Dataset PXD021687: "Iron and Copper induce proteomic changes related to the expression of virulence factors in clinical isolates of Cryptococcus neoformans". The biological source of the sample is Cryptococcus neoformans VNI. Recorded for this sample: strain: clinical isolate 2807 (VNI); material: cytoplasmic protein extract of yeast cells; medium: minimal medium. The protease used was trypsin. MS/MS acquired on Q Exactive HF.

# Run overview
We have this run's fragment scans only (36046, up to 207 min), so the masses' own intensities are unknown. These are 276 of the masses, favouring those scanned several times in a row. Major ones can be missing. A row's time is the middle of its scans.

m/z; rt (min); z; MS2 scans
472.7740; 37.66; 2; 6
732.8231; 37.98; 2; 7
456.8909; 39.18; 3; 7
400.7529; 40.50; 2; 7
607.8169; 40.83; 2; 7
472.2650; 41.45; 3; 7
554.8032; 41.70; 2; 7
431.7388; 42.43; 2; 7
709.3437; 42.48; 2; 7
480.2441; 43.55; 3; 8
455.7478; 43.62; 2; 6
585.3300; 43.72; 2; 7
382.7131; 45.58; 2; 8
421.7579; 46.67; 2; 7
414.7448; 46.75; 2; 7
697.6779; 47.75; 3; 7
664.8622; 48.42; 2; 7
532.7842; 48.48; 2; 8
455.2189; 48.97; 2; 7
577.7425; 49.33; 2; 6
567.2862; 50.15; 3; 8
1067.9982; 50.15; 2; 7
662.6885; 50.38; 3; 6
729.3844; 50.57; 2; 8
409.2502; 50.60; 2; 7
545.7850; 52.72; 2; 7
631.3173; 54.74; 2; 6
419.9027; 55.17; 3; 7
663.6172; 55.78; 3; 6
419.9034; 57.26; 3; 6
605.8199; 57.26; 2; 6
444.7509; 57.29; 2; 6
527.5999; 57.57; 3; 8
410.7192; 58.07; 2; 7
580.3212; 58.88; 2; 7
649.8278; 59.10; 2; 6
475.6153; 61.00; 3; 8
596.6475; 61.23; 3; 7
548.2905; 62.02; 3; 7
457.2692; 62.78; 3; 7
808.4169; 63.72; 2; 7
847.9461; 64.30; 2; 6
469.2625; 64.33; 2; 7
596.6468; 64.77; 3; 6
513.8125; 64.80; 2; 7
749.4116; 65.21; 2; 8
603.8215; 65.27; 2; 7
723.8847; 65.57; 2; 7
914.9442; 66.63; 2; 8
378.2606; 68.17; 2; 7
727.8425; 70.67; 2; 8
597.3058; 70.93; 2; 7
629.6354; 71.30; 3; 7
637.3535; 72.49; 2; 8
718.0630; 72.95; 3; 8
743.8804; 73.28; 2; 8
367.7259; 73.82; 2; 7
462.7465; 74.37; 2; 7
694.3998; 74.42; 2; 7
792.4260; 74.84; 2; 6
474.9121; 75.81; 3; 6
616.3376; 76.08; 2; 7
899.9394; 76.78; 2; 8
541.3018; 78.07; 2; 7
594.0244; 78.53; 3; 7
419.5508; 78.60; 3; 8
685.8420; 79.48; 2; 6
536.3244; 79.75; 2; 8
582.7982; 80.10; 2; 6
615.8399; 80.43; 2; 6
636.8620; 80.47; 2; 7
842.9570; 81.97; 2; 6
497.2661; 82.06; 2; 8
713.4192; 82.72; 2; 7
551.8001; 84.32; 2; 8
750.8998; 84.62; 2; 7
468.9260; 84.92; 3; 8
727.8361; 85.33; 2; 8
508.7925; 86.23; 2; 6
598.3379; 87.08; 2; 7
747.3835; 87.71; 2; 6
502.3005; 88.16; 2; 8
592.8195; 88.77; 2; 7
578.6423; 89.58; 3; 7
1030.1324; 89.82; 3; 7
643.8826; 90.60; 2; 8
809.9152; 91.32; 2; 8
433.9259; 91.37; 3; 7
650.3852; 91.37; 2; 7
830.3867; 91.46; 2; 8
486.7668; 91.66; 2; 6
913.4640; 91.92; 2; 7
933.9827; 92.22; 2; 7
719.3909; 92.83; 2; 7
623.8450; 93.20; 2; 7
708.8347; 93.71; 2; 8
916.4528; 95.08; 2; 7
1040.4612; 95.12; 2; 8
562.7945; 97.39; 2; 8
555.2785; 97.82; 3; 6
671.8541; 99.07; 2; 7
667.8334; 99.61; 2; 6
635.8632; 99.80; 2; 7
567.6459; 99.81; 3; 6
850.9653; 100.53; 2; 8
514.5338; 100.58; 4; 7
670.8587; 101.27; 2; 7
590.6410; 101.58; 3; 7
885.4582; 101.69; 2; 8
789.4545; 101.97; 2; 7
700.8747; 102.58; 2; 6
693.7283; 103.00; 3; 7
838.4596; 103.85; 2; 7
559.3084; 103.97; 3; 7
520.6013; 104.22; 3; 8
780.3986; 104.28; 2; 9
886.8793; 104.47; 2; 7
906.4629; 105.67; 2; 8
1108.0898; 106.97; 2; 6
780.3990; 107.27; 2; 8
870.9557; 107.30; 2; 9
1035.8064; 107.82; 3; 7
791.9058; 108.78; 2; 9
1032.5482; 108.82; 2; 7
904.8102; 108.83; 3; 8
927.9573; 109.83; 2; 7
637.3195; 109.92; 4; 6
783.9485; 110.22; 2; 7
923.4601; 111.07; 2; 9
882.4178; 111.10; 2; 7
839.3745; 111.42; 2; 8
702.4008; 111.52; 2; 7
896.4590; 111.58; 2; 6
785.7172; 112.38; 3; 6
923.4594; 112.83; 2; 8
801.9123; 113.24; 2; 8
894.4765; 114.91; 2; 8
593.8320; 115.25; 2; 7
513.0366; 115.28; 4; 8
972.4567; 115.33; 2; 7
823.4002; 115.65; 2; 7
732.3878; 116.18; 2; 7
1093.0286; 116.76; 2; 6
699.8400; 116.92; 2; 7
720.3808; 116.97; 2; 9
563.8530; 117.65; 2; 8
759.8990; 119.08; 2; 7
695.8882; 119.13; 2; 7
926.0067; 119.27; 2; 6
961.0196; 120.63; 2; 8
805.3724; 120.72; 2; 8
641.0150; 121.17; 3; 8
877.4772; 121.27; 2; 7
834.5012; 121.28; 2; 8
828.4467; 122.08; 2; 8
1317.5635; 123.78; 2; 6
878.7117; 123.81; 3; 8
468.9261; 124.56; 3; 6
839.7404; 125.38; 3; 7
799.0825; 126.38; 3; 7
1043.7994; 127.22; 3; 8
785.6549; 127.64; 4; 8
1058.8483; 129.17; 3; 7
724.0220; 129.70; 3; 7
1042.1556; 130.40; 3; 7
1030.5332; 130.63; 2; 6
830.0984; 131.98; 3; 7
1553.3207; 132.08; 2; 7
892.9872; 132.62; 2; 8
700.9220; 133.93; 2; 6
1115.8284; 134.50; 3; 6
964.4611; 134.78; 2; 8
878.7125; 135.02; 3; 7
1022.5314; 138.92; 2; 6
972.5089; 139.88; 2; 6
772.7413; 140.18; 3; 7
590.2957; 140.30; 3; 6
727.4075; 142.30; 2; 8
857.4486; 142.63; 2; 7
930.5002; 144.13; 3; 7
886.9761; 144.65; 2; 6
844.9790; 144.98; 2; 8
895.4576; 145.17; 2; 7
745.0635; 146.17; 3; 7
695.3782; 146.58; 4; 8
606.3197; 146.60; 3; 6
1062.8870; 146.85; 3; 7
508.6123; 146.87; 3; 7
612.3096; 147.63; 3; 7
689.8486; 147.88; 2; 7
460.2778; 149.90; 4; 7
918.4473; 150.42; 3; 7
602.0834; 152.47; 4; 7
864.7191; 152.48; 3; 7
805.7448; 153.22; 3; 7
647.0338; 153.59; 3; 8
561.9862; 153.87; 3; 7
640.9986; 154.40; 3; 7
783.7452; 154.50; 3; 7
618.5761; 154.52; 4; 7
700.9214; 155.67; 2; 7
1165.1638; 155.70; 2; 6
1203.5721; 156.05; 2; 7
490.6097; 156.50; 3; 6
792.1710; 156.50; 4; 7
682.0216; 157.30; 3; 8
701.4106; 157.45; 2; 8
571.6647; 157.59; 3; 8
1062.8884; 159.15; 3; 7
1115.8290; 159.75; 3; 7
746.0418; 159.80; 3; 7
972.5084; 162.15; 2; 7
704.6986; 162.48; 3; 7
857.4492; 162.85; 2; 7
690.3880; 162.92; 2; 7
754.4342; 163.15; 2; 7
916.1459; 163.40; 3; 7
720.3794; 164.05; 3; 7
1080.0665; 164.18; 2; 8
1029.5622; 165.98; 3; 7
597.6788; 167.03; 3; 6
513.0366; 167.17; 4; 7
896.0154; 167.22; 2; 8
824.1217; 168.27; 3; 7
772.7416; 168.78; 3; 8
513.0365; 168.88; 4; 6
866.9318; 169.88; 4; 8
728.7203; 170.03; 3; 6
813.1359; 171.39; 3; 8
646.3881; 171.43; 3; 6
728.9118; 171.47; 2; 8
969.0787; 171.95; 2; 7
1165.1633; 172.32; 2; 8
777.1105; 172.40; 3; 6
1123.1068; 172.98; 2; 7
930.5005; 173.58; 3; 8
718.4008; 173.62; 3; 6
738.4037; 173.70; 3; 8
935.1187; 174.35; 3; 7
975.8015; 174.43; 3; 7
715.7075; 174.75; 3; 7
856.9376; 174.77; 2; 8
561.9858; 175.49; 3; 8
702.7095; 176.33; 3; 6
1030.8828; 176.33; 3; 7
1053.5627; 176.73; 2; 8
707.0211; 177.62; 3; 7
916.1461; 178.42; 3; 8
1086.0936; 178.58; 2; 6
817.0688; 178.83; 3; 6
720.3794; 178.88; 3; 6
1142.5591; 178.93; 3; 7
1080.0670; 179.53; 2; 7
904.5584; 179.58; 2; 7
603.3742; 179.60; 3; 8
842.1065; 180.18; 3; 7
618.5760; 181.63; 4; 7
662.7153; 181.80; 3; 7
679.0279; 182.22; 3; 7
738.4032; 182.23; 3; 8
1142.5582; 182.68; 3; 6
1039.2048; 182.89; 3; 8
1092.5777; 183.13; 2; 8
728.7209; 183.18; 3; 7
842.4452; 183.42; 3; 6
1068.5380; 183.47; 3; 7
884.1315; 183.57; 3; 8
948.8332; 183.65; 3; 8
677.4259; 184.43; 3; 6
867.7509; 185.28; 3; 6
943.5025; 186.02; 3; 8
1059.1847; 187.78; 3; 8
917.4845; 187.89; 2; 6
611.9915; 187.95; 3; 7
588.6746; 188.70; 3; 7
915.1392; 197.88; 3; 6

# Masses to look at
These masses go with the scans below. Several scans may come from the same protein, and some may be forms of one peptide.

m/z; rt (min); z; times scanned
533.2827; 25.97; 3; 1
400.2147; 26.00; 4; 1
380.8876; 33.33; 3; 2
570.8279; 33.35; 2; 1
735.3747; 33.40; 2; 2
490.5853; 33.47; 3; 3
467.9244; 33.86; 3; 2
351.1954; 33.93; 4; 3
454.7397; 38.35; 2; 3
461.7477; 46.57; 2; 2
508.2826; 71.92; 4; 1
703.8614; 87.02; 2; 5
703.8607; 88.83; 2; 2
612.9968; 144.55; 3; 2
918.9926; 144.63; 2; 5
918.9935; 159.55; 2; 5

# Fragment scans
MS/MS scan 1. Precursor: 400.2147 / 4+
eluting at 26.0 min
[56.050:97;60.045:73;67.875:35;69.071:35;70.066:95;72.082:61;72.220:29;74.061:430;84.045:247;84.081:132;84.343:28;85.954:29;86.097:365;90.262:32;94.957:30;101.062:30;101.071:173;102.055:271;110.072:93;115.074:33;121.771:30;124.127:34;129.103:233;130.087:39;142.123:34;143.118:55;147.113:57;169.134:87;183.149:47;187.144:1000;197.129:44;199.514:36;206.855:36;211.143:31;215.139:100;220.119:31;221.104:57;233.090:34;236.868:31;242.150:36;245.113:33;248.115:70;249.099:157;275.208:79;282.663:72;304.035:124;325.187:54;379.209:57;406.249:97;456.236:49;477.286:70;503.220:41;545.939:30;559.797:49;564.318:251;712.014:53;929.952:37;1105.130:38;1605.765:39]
Suggested sequence: TIQHPLNTESAMKK
Estimated confidence: 99%
Competing matches: n/a
Matched peaks:
m/z 60.05: immonium S
m/z 70.07: immonium P
m/z 74.06: y1^2+
m/z 84.05: immonium E-H2O
m/z 84.08: immonium K-NH3
m/z 86.10: immonium L/I
m/z 101.07: immonium Q
m/z 102.06: immonium E
m/z 110.07: immonium H
m/z 129.10: y1-H2O
m/z 130.09: y1-NH3
m/z 147.11: y1
m/z 183.15: int(PL-CO)
m/z 187.14: a2
m/z 197.13: b2-H2O
m/z 211.14: int(PL)
m/z 215.14: b2
m/z 242.15: int(IQ)
m/z 275.21: y2
m/z 282.66: y5^2+
m/z 325.19: b3-H2O
m/z 379.21: int(IQH)
m/z 406.25: y3
m/z 477.29: y4
m/z 559.80: y10^2+
m/z 564.32: y5

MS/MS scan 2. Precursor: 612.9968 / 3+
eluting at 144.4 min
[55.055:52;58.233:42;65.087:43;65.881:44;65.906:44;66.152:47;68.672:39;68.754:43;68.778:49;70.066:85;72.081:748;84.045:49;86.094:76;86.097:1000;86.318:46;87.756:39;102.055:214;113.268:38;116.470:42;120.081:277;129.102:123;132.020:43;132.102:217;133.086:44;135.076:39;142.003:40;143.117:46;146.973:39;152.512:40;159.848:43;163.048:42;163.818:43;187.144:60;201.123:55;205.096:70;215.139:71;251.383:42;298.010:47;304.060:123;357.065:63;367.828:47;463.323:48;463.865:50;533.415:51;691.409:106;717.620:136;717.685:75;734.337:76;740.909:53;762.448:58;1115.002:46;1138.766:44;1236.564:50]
Suggested sequence: LTADFDALEVANKIGFI
Estimated confidence: 90%
Competing matches: n/a
Matched peaks:
m/z 72.08: immonium V
m/z 84.05: immonium E-H2O
m/z 86.10: immonium L/I
m/z 102.06: immonium E
m/z 120.08: immonium F
m/z 132.10: y1
m/z 187.14: a2
m/z 205.10: int(GF)
m/z 215.14: b2
m/z 691.41: y6
m/z 734.34: b7
m/z 762.45: y7

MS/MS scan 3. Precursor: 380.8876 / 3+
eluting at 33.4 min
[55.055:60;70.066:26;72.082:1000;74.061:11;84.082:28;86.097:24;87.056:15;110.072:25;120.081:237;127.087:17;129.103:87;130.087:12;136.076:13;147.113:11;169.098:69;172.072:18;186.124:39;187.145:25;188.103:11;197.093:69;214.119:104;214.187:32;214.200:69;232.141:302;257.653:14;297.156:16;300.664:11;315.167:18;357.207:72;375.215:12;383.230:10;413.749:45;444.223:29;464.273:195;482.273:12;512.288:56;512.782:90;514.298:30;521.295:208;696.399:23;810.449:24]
Suggested sequence: VNTLIRPDGR
Estimated confidence: 99%
Competing matches: n/a
Matched peaks:
m/z 70.07: immonium P
m/z 72.08: immonium V
m/z 74.06: immonium T
m/z 86.10: immonium L/I
m/z 87.06: immonium N
m/z 186.12: a2
m/z 197.09: b2-NH3
m/z 214.12: b2
m/z 232.14: y2
m/z 297.16: b3-H2O
m/z 300.66: y5^2+
m/z 315.17: b3
m/z 357.21: y6^2+
m/z 375.22: parent-NH3^3+
m/z 413.75: y7^2+
m/z 444.22: y4
m/z 464.27: y8^2+
m/z 482.27: int(IRPD)
m/z 512.29: y9-H2O^2+
m/z 512.78: y9-NH3^2+
m/z 521.30: y9^2+

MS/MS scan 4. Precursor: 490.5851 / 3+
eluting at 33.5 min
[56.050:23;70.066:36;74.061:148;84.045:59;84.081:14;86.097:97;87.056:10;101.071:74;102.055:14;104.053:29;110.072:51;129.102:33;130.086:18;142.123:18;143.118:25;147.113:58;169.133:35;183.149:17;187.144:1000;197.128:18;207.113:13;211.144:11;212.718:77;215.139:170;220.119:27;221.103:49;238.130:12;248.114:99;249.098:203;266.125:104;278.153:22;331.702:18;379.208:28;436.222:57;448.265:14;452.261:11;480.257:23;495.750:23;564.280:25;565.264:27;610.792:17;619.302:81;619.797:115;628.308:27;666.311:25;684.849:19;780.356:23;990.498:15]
Compared with scan 1, the neutral mass is about 128.10 Da lighter. Recurring here: scan 1's b2, y1 and y1^2+. Shifted by that mass, divided by the ion's charge: scan 1's y3 to 278.15 (y2 here), y5 to 436.22 (y4 here), y10^2+ to 495.75 (y9^2+ here).
Suggested sequence: TIQHPLNTESAMK
Estimated confidence: 99%
Competing matches: n/a
Matched peaks:
m/z 70.07: immonium P
m/z 74.06: y1^2+
m/z 84.05: immonium E-H2O
m/z 84.08: immonium K-NH3
m/z 86.10: immonium L/I
m/z 87.06: immonium N
m/z 101.07: immonium Q
m/z 102.06: immonium E
m/z 104.05: immonium M
m/z 110.07: immonium H
m/z 129.10: y1-H2O
m/z 130.09: y1-NH3
m/z 147.11: y1
m/z 183.15: int(PL-CO)
m/z 187.14: a2
m/z 197.13: b2-H2O
m/z 211.14: int(PL)
m/z 215.14: b2
m/z 238.13: int(QH-CO)
m/z 266.13: int(QH)
m/z 278.15: y2
m/z 379.21: int(IQH)
m/z 436.22: y4
m/z 452.26: a4
m/z 480.26: b4
m/z 495.75: y9^2+
m/z 564.28: y10^2+
m/z 565.26: y5
m/z 619.30: y11-H2O^2+
m/z 619.80: y11-NH3^2+
m/z 628.31: y11^2+
m/z 666.31: y6
m/z 684.85: y12^2+
m/z 780.36: y7
m/z 990.50: y9

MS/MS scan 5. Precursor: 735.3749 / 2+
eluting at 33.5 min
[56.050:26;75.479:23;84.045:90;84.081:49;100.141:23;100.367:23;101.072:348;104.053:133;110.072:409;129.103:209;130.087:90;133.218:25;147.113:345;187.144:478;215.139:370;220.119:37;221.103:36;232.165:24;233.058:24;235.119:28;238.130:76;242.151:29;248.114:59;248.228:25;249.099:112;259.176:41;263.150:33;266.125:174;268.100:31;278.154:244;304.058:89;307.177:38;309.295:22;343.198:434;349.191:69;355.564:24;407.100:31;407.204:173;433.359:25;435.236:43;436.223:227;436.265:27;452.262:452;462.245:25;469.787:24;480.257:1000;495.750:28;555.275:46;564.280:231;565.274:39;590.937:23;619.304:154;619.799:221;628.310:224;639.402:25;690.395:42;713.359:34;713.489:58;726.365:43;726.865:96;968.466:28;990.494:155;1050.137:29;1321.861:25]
The same neutral mass as scan 4, at another charge and at about the same time. Recurring here: that scan's b4, y1, y2, y4, y9, y9^2+, y10^2+ and y11^2+.
Suggested sequence: TIQHPLNTESAMK
Estimated confidence: 99%
Competing matches: n/a
Matched peaks:
m/z 84.05: immonium E-H2O
m/z 84.08: immonium K-NH3
m/z 101.07: immonium Q
m/z 104.05: immonium M
m/z 110.07: immonium H
m/z 129.10: y1-H2O
m/z 130.09: y1-NH3
m/z 147.11: y1
m/z 187.14: a2
m/z 215.14: b2
m/z 235.12: int(HP)
m/z 238.13: int(QH-CO)
m/z 242.15: int(IQ)
m/z 266.13: int(QH)
m/z 278.15: y2
m/z 343.20: b3
m/z 349.19: y3
m/z 436.22: y4
m/z 452.26: a4
m/z 462.25: b4-H2O
m/z 480.26: b4
m/z 495.75: y9^2+
m/z 555.28: y10-H2O^2+
m/z 564.28: y10^2+
m/z 619.30: y11-H2O^2+
m/z 619.80: y11-NH3^2+
m/z 628.31: y11^2+
m/z 690.40: b6
m/z 726.37: parent-H2O^2+
m/z 726.87: parent-NH3^2+
m/z 990.49: y9

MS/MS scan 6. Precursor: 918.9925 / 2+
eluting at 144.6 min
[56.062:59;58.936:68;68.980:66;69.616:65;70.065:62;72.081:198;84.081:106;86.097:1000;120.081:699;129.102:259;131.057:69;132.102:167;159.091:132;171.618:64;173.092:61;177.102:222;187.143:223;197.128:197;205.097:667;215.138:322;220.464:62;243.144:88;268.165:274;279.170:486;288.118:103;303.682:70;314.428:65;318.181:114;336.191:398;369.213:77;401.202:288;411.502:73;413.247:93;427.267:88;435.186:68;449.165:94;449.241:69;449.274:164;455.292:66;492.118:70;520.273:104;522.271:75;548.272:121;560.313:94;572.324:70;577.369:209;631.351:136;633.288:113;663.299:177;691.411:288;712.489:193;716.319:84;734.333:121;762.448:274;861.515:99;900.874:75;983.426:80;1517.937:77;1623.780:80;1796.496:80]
Same neutral mass as scan 2, at another charge and at about the same time. The peaks in common include scan 2's b2, b7, y1, y6 and y7.
Suggested sequence: LTADFDALEVANKIGFI
Estimated confidence: 99%
Competing matches: n/a
Matched peaks:
m/z 72.08: immonium V
m/z 84.08: immonium K-NH3
m/z 86.10: immonium L/I
m/z 120.08: immonium F
m/z 132.10: y1
m/z 173.09: int(TA)
m/z 177.10: int(GF-CO)
m/z 187.14: a2
m/z 197.13: b2-H2O
m/z 205.10: int(GF)
m/z 215.14: b2
m/z 243.14: int(NK)
m/z 268.17: b3-H2O
m/z 279.17: y2
m/z 288.12: int(TAD)
m/z 318.18: y3-H2O
m/z 336.19: y3
m/z 401.20: b4
m/z 413.25: int(VANK)
m/z 427.27: int(ANKI)
m/z 435.19: int(TADF)
m/z 449.17: int(ADFD)
m/z 449.27: y4
m/z 520.27: a5
m/z 548.27: b5
m/z 577.37: y5
m/z 663.30: b6
m/z 691.41: y6
m/z 716.32: b7-H2O
m/z 734.33: b7
m/z 762.45: y7
m/z 861.52: y8

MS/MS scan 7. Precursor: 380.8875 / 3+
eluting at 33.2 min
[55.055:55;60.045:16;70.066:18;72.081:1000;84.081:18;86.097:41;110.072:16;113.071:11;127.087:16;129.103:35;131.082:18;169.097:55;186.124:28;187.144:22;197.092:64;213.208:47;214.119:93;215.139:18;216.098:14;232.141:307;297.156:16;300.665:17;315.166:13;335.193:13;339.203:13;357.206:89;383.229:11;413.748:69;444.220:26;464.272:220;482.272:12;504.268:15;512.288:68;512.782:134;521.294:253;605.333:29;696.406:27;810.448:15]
Same precursor as scan 3 and at about the same time. Shared peaks include scan 3's b3, y2, y4, y5^2+, y6^2+, y7^2+, y8^2+ and y9^2+.
Suggested sequence: VNTLIRPDGR
Estimated confidence: 99%
Competing matches: n/a
Matched peaks:
m/z 70.07: immonium P
m/z 72.08: immonium V
m/z 86.10: immonium L/I
m/z 186.12: a2
m/z 187.14: int(TL-CO)
m/z 197.09: b2-NH3
m/z 214.12: b2
m/z 215.14: int(TL)
m/z 216.10: int(NT)
m/z 232.14: y2
m/z 297.16: b3-H2O
m/z 300.67: y5^2+
m/z 315.17: b3
m/z 357.21: y6^2+
m/z 413.75: y7^2+
m/z 444.22: y4
m/z 464.27: y8^2+
m/z 482.27: int(IRPD)
m/z 512.29: y9-H2O^2+
m/z 512.78: y9-NH3^2+
m/z 521.29: y9^2+

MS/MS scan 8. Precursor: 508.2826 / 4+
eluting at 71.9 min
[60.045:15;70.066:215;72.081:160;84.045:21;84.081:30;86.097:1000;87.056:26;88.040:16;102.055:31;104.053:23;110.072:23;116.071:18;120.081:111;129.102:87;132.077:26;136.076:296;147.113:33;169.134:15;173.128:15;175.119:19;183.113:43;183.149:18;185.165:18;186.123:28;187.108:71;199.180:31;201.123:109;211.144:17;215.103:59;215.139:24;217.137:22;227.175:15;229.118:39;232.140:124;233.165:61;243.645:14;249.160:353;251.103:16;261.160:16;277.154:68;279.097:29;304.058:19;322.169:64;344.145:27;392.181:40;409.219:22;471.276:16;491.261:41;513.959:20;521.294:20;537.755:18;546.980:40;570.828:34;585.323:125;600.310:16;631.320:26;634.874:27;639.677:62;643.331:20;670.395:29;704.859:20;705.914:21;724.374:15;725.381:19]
Suggested sequence: LYDVEAAKVNTLIRPDGR
Estimated confidence: 99%
Competing matches: n/a
Matched peaks:
m/z 70.07: immonium P
m/z 72.08: immonium V
m/z 84.05: immonium E-H2O
m/z 84.08: immonium K-NH3
m/z 86.10: immonium L/I
m/z 87.06: immonium N
m/z 88.04: immonium D
m/z 102.06: immonium E
m/z 136.08: immonium Y
m/z 175.12: y1
m/z 187.11: int(DV-CO)
m/z 199.18: int(LI-CO)
m/z 201.12: int(VE-CO)
m/z 215.10: int(DV)
m/z 215.14: int(TL)
m/z 227.18: int(LI)
m/z 229.12: int(VE)
m/z 232.14: y2
m/z 249.16: a2
m/z 251.10: int(YD-CO)
m/z 277.15: b2
m/z 279.10: int(YD)
m/z 344.15: int(DVE)
m/z 392.18: b3
m/z 513.96: y14^3+
m/z 521.29: y9^2+
m/z 546.98: y15^3+
m/z 570.83: y10^2+
m/z 585.32: y16^3+
m/z 634.87: y11^2+
m/z 639.68: y17^3+
m/z 670.40: y12^2+
m/z 705.91: y13^2+

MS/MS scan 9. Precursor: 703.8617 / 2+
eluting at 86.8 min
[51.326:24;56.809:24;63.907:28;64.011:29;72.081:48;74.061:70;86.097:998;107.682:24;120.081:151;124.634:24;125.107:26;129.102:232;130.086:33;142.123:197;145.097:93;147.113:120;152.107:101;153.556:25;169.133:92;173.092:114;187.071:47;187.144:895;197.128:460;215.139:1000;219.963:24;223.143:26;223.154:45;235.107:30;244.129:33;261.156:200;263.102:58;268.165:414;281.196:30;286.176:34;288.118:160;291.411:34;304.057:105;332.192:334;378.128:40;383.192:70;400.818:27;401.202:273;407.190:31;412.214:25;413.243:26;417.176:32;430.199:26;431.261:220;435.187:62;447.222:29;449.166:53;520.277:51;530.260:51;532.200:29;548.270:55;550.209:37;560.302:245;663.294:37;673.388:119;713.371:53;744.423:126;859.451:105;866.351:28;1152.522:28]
Against scan 2, this peptide measures about 430.26 Da lighter. The peaks in common include that scan's b2. Shifted by that mass: that scan's y6 to 261.16 (y2 here), y7 to 332.19 (y3 here).
Suggested sequence: LTADFDALEVANK
Estimated confidence: 99%
Competing matches: n/a
Matched peaks:
m/z 72.08: immonium V
m/z 74.06: immonium T
m/z 86.10: immonium L/I
m/z 120.08: immonium F
m/z 129.10: y1-H2O
m/z 130.09: y1-NH3
m/z 145.10: int(TA-CO)
m/z 147.11: y1
m/z 173.09: int(TA)
m/z 187.07: int(AD)
m/z 187.14: a2
m/z 197.13: b2-H2O
m/z 215.14: b2
m/z 235.11: int(DF-CO)
m/z 244.13: y2-NH3
m/z 261.16: y2
m/z 263.10: int(DF)
m/z 268.17: b3-H2O
m/z 286.18: b3
m/z 288.12: int(TAD)
m/z 332.19: y3
m/z 378.13: int(DFD)
m/z 383.19: b4-H2O
m/z 401.20: b4
m/z 431.26: y4
m/z 435.19: int(TADF)
m/z 447.22: int(FDAL)
m/z 449.17: int(ADFD)
m/z 520.28: a5
m/z 530.26: b5-H2O
m/z 548.27: b5
m/z 560.30: y5
m/z 663.29: b6
m/z 673.39: y6
m/z 744.42: y7
m/z 859.45: y8

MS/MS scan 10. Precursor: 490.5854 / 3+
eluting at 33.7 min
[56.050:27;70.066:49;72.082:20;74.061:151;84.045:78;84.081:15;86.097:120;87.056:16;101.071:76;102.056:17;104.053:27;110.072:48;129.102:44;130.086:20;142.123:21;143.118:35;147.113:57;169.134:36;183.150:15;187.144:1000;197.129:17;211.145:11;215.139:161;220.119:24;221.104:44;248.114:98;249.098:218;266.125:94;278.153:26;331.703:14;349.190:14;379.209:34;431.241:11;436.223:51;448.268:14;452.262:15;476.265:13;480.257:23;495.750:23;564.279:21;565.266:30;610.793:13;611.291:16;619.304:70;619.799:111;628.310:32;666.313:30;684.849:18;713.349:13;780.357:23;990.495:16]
Same neutral mass as scan 5, at another charge and at about the same time. Shared peaks include scan 5's y1, y2, y3, y4, y9, y9^2+, y10^2+ and y11^2+.
Suggested sequence: TIQHPLNTESAMK
Estimated confidence: 99%
Competing matches: n/a
Matched peaks:
m/z 70.07: immonium P
m/z 74.06: y1^2+
m/z 84.05: immonium E-H2O
m/z 84.08: immonium K-NH3
m/z 86.10: immonium L/I
m/z 87.06: immonium N
m/z 101.07: immonium Q
m/z 102.06: immonium E
m/z 104.05: immonium M
m/z 110.07: immonium H
m/z 129.10: y1-H2O
m/z 130.09: y1-NH3
m/z 147.11: y1
m/z 183.15: int(PL-CO)
m/z 187.14: a2
m/z 197.13: b2-H2O
m/z 211.15: int(PL)
m/z 215.14: b2
m/z 266.13: int(QH)
m/z 278.15: y2
m/z 349.19: y3
m/z 379.21: int(IQH)
m/z 436.22: y4
m/z 452.26: a4
m/z 476.27: int(IQHP)
m/z 480.26: b4
m/z 495.75: y9^2+
m/z 564.28: y10^2+
m/z 565.27: y5
m/z 619.30: y11-H2O^2+
m/z 619.80: y11-NH3^2+
m/z 628.31: y11^2+
m/z 666.31: y6
m/z 684.85: y12^2+
m/z 780.36: y7
m/z 990.50: y9

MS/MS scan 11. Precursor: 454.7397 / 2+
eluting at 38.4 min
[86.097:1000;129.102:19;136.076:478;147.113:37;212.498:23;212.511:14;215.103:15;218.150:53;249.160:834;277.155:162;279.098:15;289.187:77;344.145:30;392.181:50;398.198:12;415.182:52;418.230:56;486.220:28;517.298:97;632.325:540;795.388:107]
Suggested sequence: LYDVEAAK
Estimated confidence: 99%
Competing matches: n/a
Matched peaks:
m/z 86.10: immonium L/I
m/z 129.10: y1-H2O
m/z 136.08: immonium Y
m/z 147.11: y1
m/z 215.10: int(DV)
m/z 218.15: y2
m/z 249.16: a2
m/z 277.16: b2
m/z 279.10: int(YD)
m/z 289.19: y3
m/z 344.15: int(DVE)
m/z 392.18: b3
m/z 398.20: y7^2+
m/z 415.18: int(DVEA)
m/z 418.23: y4
m/z 517.30: y5
m/z 632.33: y6
m/z 795.39: y7

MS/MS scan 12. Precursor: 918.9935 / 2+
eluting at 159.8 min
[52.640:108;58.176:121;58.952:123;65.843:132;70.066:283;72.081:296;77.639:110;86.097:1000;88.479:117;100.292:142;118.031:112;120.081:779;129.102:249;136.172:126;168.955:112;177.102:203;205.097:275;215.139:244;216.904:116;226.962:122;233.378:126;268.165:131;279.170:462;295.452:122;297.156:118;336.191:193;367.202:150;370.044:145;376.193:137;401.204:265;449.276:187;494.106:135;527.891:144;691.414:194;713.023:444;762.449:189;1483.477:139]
Same precursor as scan 6, but 15 min later. The peaks in common include scan 6's b2, b4, y2, y3, y4, y6 and y7.
Suggested sequence: LTADFDALEVANKIGFI
Estimated confidence: 90%
Competing matches: n/a
Matched peaks:
m/z 72.08: immonium V
m/z 86.10: immonium L/I
m/z 120.08: immonium F
m/z 177.10: int(GF-CO)
m/z 205.10: int(GF)
m/z 215.14: b2
m/z 268.17: b3-H2O
m/z 279.17: y2
m/z 336.19: y3
m/z 401.20: b4
m/z 449.28: y4
m/z 691.41: y6
m/z 762.45: y7

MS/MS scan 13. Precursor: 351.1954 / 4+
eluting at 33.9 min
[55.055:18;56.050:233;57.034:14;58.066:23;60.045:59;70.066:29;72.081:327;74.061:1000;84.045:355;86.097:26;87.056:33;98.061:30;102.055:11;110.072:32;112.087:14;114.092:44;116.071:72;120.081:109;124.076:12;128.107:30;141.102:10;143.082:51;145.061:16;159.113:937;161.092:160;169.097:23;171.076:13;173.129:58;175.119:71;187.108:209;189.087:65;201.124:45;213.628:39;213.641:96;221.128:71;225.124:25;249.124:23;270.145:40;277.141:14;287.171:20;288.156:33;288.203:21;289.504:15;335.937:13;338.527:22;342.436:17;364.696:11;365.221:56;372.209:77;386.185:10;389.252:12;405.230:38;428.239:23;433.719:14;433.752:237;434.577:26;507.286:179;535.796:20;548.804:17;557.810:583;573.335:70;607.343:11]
Suggested sequence: TSVTFHRPSTLR
Estimated confidence: 99%
Competing matches: n/a
Matched peaks:
m/z 60.05: immonium S
m/z 70.07: immonium P
m/z 72.08: immonium V
m/z 74.06: a1
m/z 86.10: immonium L/I
m/z 110.07: immonium H
m/z 112.09: immonium R-NH3
m/z 120.08: immonium F
m/z 159.11: int(SV-CO)
m/z 161.09: a2
m/z 169.10: int(SV-H2O)
m/z 171.08: b2-H2O
m/z 173.13: int(VT-CO)
m/z 175.12: y1
m/z 187.11: int(SV)
m/z 189.09: b2
m/z 201.12: int(VT)
m/z 221.13: int(TF-CO)
m/z 249.12: int(TF)
m/z 270.15: b3-H2O
m/z 287.17: y5^2+
m/z 288.16: b3
m/z 288.20: y2
m/z 289.50: y7^3+
m/z 338.53: y8^3+
m/z 365.22: y6^2+
m/z 372.21: y9^3+
m/z 386.19: int(TFH)
m/z 389.25: y3
m/z 405.23: y10^3+
m/z 433.75: y7^2+
m/z 507.29: y8^2+
m/z 548.80: y9-H2O^2+
m/z 557.81: y9^2+
m/z 573.34: y5
m/z 607.34: y10^2+

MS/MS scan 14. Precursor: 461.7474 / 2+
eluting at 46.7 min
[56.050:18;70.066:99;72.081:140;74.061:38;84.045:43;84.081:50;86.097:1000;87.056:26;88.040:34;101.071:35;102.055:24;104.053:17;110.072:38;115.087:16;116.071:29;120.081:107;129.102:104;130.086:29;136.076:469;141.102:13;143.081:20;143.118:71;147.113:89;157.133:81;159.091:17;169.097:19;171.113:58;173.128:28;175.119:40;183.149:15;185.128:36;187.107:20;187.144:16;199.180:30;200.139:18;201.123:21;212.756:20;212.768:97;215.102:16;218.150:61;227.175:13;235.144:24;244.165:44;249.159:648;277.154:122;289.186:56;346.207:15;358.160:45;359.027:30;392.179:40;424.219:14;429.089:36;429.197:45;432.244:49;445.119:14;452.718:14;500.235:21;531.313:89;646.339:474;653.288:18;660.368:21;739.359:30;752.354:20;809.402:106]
Against scan 11, this peptide measures about 14.02 Da heavier. Recurring here: that scan's b2, b3, y1, y2 and y3. Moved by the same mass: scan 11's y4 to 432.24, y5 to 531.31, y6 to 646.34, y7 to 809.40.
Suggested sequence: LYDVE(+14.02)AAK
Estimated confidence: 90%
Competing matches: n/a
Matched peaks:
m/z 72.08: immonium V
m/z 84.08: immonium K-NH3
m/z 86.10: immonium L/I
m/z 88.04: immonium D
m/z 115.09: int(AA-CO)
m/z 129.10: y1-H2O
m/z 130.09: y1-NH3
m/z 136.08: immonium Y
m/z 143.08: int(AA)
m/z 147.11: y1
m/z 187.11: int(DV-CO)
m/z 200.14: y2-H2O
m/z 201.12: y2-NH3
m/z 215.10: int(DV)
m/z 218.15: y2
m/z 249.16: a2
m/z 277.15: b2
m/z 289.19: y3
m/z 358.16: int(DVE(+14.02))
m/z 392.18: b3
m/z 429.20: int(DVE(+14.02)A)
m/z 432.24: y4
m/z 531.31: y5
m/z 646.34: y6
m/z 809.40: y7

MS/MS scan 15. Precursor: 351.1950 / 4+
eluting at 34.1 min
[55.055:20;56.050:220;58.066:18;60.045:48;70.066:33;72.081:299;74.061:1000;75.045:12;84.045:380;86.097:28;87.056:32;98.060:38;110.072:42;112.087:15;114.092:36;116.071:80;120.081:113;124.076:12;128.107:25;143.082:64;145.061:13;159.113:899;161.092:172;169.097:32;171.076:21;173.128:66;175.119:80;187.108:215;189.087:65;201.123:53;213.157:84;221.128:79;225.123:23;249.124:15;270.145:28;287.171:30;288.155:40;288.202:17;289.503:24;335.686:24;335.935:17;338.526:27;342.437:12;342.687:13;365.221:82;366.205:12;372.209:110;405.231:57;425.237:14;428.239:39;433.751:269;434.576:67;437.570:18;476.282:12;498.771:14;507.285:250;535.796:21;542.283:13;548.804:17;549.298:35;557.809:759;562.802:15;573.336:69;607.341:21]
The same precursor as scan 13 and at about the same time. The peaks in common include that scan's y7^2+, y7^3+, y8^2+, y8^3+, y9^2+, y9^3+, y10^2+ and y10^3+.
Suggested sequence: TSVTFHRPSTLR
Estimated confidence: 99%
Competing matches: n/a
Matched peaks:
m/z 60.05: immonium S
m/z 70.07: immonium P
m/z 72.08: immonium V
m/z 74.06: a1
m/z 86.10: immonium L/I
m/z 110.07: immonium H
m/z 112.09: immonium R-NH3
m/z 120.08: immonium F
m/z 159.11: int(SV-CO)
m/z 161.09: a2
m/z 169.10: int(SV-H2O)
m/z 171.08: b2-H2O
m/z 173.13: int(VT-CO)
m/z 175.12: y1
m/z 187.11: int(SV)
m/z 189.09: b2
m/z 201.12: int(VT)
m/z 221.13: int(TF-CO)
m/z 249.12: int(TF)
m/z 270.15: b3-H2O
m/z 287.17: y5^2+
m/z 288.16: b3
m/z 288.20: y2
m/z 289.50: y7^3+
m/z 338.53: y8^3+
m/z 365.22: y6^2+
m/z 372.21: y9^3+
m/z 405.23: y10^3+
m/z 425.24: y7-NH3^2+
m/z 433.75: y7^2+
m/z 476.28: y4
m/z 498.77: y8-NH3^2+
m/z 507.29: y8^2+
m/z 542.28: int(TFHR)
m/z 548.80: y9-H2O^2+
m/z 549.30: y9-NH3^2+
m/z 557.81: y9^2+
m/z 573.34: y5
m/z 607.34: y10^2+

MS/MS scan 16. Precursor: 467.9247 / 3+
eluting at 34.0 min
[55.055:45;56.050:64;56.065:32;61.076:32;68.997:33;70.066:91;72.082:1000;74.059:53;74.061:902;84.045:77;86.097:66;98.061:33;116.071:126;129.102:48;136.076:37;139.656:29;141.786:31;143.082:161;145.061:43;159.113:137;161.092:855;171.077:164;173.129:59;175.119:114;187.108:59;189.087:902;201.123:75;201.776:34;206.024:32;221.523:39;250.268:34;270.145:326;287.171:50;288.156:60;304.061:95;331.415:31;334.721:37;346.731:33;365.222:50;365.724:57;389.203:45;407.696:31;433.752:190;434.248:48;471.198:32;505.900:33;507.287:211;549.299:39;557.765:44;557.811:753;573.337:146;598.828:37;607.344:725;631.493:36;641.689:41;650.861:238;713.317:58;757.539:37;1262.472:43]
Same neutral mass as scan 13, at another charge and at about the same time. The peaks in common include scan 13's y1, y5, y5^2+, y6^2+, y7^2+, y8^2+, y9^2+ and y10^2+.
Suggested sequence: TSVTFHRPSTLR
Estimated confidence: 99%
Competing matches: n/a
Matched peaks:
m/z 70.07: immonium P
m/z 72.08: immonium V
m/z 74.06: a1
m/z 86.10: immonium L/I
m/z 159.11: int(SV-CO)
m/z 161.09: a2
m/z 171.08: b2-H2O
m/z 173.13: int(VT-CO)
m/z 175.12: y1
m/z 187.11: int(SV)
m/z 189.09: b2
m/z 201.12: int(VT)
m/z 270.15: b3-H2O
m/z 287.17: y5^2+
m/z 288.16: b3
m/z 365.22: y6^2+
m/z 389.20: b4
m/z 433.75: y7^2+
m/z 507.29: y8^2+
m/z 549.30: y9-NH3^2+
m/z 557.81: y9^2+
m/z 573.34: y5
m/z 598.83: y10-NH3^2+
m/z 607.34: y10^2+
m/z 650.86: y11^2+

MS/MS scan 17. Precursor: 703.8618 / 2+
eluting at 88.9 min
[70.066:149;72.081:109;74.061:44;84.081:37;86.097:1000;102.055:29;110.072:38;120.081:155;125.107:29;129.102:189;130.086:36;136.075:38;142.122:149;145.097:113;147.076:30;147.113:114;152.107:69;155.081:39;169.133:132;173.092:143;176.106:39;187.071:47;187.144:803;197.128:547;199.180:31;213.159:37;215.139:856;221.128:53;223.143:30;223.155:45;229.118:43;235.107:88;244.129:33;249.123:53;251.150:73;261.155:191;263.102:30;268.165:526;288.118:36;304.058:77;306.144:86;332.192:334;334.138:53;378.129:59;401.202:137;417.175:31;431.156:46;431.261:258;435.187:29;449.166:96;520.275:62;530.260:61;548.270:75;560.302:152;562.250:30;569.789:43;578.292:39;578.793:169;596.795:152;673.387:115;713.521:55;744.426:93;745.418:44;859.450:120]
Same precursor as scan 9, but 2 min later. The peaks in common include scan 9's y1, y2, y3, y4, y5, y6, y7 and y8.
Suggested sequence: LTADFDALEVANK
Estimated confidence: 99%
Competing matches: n/a
Matched peaks:
m/z 72.08: immonium V
m/z 74.06: immonium T
m/z 84.08: immonium K-NH3
m/z 86.10: immonium L/I
m/z 102.06: immonium E
m/z 120.08: immonium F
m/z 129.10: y1-H2O
m/z 130.09: y1-NH3
m/z 145.10: int(TA-CO)
m/z 147.11: y1
m/z 155.08: int(TA-H2O)
m/z 173.09: int(TA)
m/z 187.07: int(AD)
m/z 187.14: a2
m/z 197.13: b2-H2O
m/z 215.14: b2
m/z 229.12: int(EV)
m/z 235.11: int(DF-CO)
m/z 244.13: y2-NH3
m/z 261.16: y2
m/z 263.10: int(DF)
m/z 268.17: b3-H2O
m/z 288.12: int(TAD)
m/z 332.19: y3
m/z 334.14: int(ADF)
m/z 378.13: int(DFD)
m/z 401.20: b4
m/z 431.26: y4
m/z 435.19: int(TADF)
m/z 449.17: int(ADFD)
m/z 520.28: a5
m/z 530.26: b5-H2O
m/z 548.27: b5
m/z 560.30: y5
m/z 596.80: y11^2+
m/z 673.39: y6
m/z 744.43: y7
m/z 859.45: y8

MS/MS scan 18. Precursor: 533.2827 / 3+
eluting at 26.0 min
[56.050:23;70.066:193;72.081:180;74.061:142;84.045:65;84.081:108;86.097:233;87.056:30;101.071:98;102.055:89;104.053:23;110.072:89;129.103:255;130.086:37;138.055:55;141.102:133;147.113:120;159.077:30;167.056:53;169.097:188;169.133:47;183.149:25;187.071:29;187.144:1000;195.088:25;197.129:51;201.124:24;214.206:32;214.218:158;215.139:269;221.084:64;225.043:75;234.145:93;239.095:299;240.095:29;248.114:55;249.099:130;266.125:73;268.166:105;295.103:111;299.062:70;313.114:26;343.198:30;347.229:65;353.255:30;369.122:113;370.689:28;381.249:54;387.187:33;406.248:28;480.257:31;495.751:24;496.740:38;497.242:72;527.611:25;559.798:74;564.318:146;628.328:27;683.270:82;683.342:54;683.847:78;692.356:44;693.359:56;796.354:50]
Same neutral mass as scan 1, in a different charge state and at about the same time. Recurring here: scan 1's b2, y1, y1^2+, y3, y5 and y10^2+.
Suggested sequence: TIQHPLNTESAMKK
Estimated confidence: 99%
Competing matches: n/a
Matched peaks:
m/z 70.07: immonium P
m/z 74.06: y1^2+
m/z 84.05: immonium E-H2O
m/z 84.08: immonium K-NH3
m/z 86.10: immonium L/I
m/z 87.06: immonium N
m/z 101.07: immonium Q
m/z 102.06: immonium E
m/z 104.05: immonium M
m/z 110.07: immonium H
m/z 129.10: y1-H2O
m/z 130.09: y1-NH3
m/z 147.11: y1
m/z 159.08: int(SA)
m/z 187.14: a2
m/z 197.13: b2-H2O
m/z 215.14: b2
m/z 266.13: int(QH)
m/z 343.20: b3
m/z 406.25: y3
m/z 480.26: b4
m/z 527.61: parent-NH3^3+
m/z 559.80: y10^2+
m/z 564.32: y5
m/z 628.33: y11^2+
m/z 683.85: y12-NH3^2+
m/z 692.36: y12^2+
m/z 693.36: y6

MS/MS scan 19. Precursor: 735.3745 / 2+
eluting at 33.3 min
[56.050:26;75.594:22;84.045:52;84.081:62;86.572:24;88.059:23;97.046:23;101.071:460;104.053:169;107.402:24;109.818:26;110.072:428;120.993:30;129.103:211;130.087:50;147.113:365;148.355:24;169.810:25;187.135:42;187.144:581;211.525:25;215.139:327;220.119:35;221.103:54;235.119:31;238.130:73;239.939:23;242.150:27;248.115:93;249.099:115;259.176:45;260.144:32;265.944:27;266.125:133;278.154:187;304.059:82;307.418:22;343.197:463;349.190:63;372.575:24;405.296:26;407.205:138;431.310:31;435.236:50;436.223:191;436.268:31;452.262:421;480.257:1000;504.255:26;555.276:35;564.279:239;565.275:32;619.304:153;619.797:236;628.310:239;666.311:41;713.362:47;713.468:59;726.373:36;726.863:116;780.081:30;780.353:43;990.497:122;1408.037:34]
The same neutral mass as scan 10, in a different charge state and at about the same time. Recurring here: scan 10's y2, y3, y4, y6, y7, y9, y10^2+ and y11^2+.
Suggested sequence: TIQHPLNTESAMK
Estimated confidence: 99%
Competing matches: n/a
Matched peaks:
m/z 84.05: immonium E-H2O
m/z 84.08: immonium K-NH3
m/z 101.07: immonium Q
m/z 104.05: immonium M
m/z 110.07: immonium H
m/z 129.10: y1-H2O
m/z 130.09: y1-NH3
m/z 147.11: y1
m/z 187.14: a2
m/z 215.14: b2
m/z 235.12: int(HP)
m/z 238.13: int(QH-CO)
m/z 242.15: int(IQ)
m/z 260.14: y2-H2O
m/z 266.13: int(QH)
m/z 278.15: y2
m/z 343.20: b3
m/z 349.19: y3
m/z 436.22: y4
m/z 452.26: a4
m/z 480.26: b4
m/z 555.28: y10-H2O^2+
m/z 564.28: y10^2+
m/z 619.30: y11-H2O^2+
m/z 619.80: y11-NH3^2+
m/z 628.31: y11^2+
m/z 666.31: y6
m/z 726.37: parent-H2O^2+
m/z 726.86: parent-NH3^2+
m/z 780.35: y7
m/z 990.50: y9

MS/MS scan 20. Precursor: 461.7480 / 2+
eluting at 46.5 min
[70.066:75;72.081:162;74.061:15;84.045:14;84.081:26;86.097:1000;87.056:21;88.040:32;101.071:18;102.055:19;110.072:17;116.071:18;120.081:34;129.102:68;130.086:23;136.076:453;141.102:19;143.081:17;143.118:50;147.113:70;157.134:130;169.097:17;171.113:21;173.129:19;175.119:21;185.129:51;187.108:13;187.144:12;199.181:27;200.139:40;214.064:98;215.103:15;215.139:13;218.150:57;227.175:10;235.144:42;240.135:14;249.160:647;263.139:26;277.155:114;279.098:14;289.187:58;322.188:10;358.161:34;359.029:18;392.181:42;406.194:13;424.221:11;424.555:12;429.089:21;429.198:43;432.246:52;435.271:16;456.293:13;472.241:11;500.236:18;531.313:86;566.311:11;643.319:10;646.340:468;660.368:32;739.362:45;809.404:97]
The same precursor as scan 14 and at about the same time. The peaks in common include scan 14's b3, y1, y2, y3, y4, y5, y6 and y7.
Suggested sequence: LYDVE(+14.02)AAK
Estimated confidence: 90%
Competing matches: n/a
Matched peaks:
m/z 72.08: immonium V
m/z 84.08: immonium K-NH3
m/z 86.10: immonium L/I
m/z 88.04: immonium D
m/z 129.10: y1-H2O
m/z 130.09: y1-NH3
m/z 136.08: immonium Y
m/z 143.08: int(AA)
m/z 147.11: y1
m/z 187.11: int(DV-CO)
m/z 200.14: y2-H2O
m/z 215.10: int(DV)
m/z 218.15: y2
m/z 249.16: a2
m/z 277.16: b2
m/z 279.10: int(YD)
m/z 289.19: y3
m/z 358.16: int(DVE(+14.02))
m/z 392.18: b3
m/z 429.20: int(DVE(+14.02)A)
m/z 432.25: y4
m/z 531.31: y5
m/z 646.34: y6
m/z 809.40: y7

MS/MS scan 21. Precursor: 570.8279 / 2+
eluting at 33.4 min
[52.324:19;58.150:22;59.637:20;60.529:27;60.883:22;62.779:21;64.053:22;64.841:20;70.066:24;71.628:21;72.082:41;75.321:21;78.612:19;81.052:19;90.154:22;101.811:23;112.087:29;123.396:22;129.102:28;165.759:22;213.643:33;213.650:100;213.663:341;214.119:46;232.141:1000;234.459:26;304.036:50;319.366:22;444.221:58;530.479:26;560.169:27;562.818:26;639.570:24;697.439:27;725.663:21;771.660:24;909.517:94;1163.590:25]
The same neutral mass as scan 3, in a different charge state and at about the same time. Shared peaks include scan 3's b2, y2 and y4.
Suggested sequence: VNTLIRPDGR
Estimated confidence: 90%
Competing matches: n/a
Matched peaks:
m/z 70.07: immonium P
m/z 72.08: immonium V
m/z 112.09: immonium R-NH3
m/z 214.12: b2
m/z 232.14: y2
m/z 444.22: y4
m/z 697.44: b6
m/z 909.52: b8

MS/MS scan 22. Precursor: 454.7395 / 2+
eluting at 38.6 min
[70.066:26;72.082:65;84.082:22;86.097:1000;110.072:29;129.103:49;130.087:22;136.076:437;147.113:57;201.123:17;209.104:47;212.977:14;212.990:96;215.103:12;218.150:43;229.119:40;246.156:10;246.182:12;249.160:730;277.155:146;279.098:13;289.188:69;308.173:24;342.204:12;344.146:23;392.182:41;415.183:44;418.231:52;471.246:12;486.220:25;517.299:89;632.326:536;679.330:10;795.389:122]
The same precursor as scan 11 and at about the same time. The peaks in common include scan 11's b3, y1, y2, y3, y4, y5, y6 and y7.
Suggested sequence: LYDVEAAK
Estimated confidence: 99%
Competing matches: n/a
Matched peaks:
m/z 72.08: immonium V
m/z 84.08: immonium K-NH3
m/z 86.10: immonium L/I
m/z 129.10: y1-H2O
m/z 130.09: y1-NH3
m/z 136.08: immonium Y
m/z 147.11: y1
m/z 201.12: y2-NH3
m/z 215.10: int(DV)
m/z 218.15: y2
m/z 229.12: int(VE)
m/z 249.16: a2
m/z 277.16: b2
m/z 279.10: int(YD)
m/z 289.19: y3
m/z 344.15: int(DVE)
m/z 392.18: b3
m/z 415.18: int(DVEA)
m/z 418.23: y4
m/z 517.30: y5
m/z 632.33: y6
m/z 795.39: y7

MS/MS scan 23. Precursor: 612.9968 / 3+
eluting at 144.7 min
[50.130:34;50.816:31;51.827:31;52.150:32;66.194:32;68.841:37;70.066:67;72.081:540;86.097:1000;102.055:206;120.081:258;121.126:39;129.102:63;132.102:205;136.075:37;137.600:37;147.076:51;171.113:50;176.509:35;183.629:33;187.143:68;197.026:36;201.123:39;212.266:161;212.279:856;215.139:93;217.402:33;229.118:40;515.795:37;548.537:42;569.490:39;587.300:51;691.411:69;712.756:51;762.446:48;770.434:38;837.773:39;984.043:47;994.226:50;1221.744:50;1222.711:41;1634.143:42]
Same precursor as scan 2 and at about the same time. The peaks in common include that scan's b2, y1, y6 and y7.
Suggested sequence: LTADFDALEVANKIGFI
Estimated confidence: 90%
Competing matches: n/a
Matched peaks:
m/z 72.08: immonium V
m/z 86.10: immonium L/I
m/z 102.06: immonium E
m/z 120.08: immonium F
m/z 132.10: y1
m/z 171.11: int(VA)
m/z 187.14: a2
m/z 201.12: int(EV-CO)
m/z 215.14: b2
m/z 229.12: int(EV)
m/z 691.41: y6
m/z 762.45: y7

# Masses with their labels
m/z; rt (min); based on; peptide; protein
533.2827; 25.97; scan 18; TIQHPLNTESAMKK; Large subunit ribosomal protein L23 (J9VGW3)
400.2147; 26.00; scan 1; TIQHPLNTESAMKK; Large subunit ribosomal protein L23 (J9VGW3)
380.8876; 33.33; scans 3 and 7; VNTLIRPDGR; Large subunit ribosomal protein L23 (J9VGW3)
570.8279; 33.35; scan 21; VNTLIRPDGR; Large subunit ribosomal protein L23 (J9VGW3)
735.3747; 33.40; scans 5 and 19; TIQHPLNTESAMK; Large subunit ribosomal protein L23 (J9VGW3)
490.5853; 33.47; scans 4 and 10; TIQHPLNTESAMK; Large subunit ribosomal protein L23 (J9VGW3)
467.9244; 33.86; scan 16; TSVTFHRPSTLR; Large subunit ribosomal protein L23 (J9VGW3)
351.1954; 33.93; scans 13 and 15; TSVTFHRPSTLR; Large subunit ribosomal protein L23 (J9VGW3)
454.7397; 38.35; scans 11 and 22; LYDVEAAK; Large subunit ribosomal protein L23 (J9VGW3)
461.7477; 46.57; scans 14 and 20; LYDVE(+14.02)AAK; Large subunit ribosomal protein L23 (J9VGW3)
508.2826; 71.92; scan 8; LYDVEAAKVNTLIRPDGR; Large subunit ribosomal protein L23 (J9VGW3)
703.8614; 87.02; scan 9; LTADFDALEVANK; Large subunit ribosomal protein L23 (J9VGW3)
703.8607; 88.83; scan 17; LTADFDALEVANK; Large subunit ribosomal protein L23 (J9VGW3)
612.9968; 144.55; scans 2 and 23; LTADFDALEVANKIGFI; Large subunit ribosomal protein L23 (J9VGW3)
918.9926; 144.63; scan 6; LTADFDALEVANKIGFI; Large subunit ribosomal protein L23 (J9VGW3)
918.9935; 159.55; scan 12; LTADFDALEVANKIGFI; Large subunit ribosomal protein L23 (J9VGW3)

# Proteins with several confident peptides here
- Scans 1, 2, 3, 4, 5, 6, 7, 8, 9, 10, 11, 12, 13, 14, 15, 16, 17, 18, 19, 20, 21, 22 and 23: 8 peptides of Large subunit ribosomal protein L23 (CNAG_03053, J9VGW3). These scans cover residues 40-51, 74-87, 114-131 and 138-154 of its 154 residues.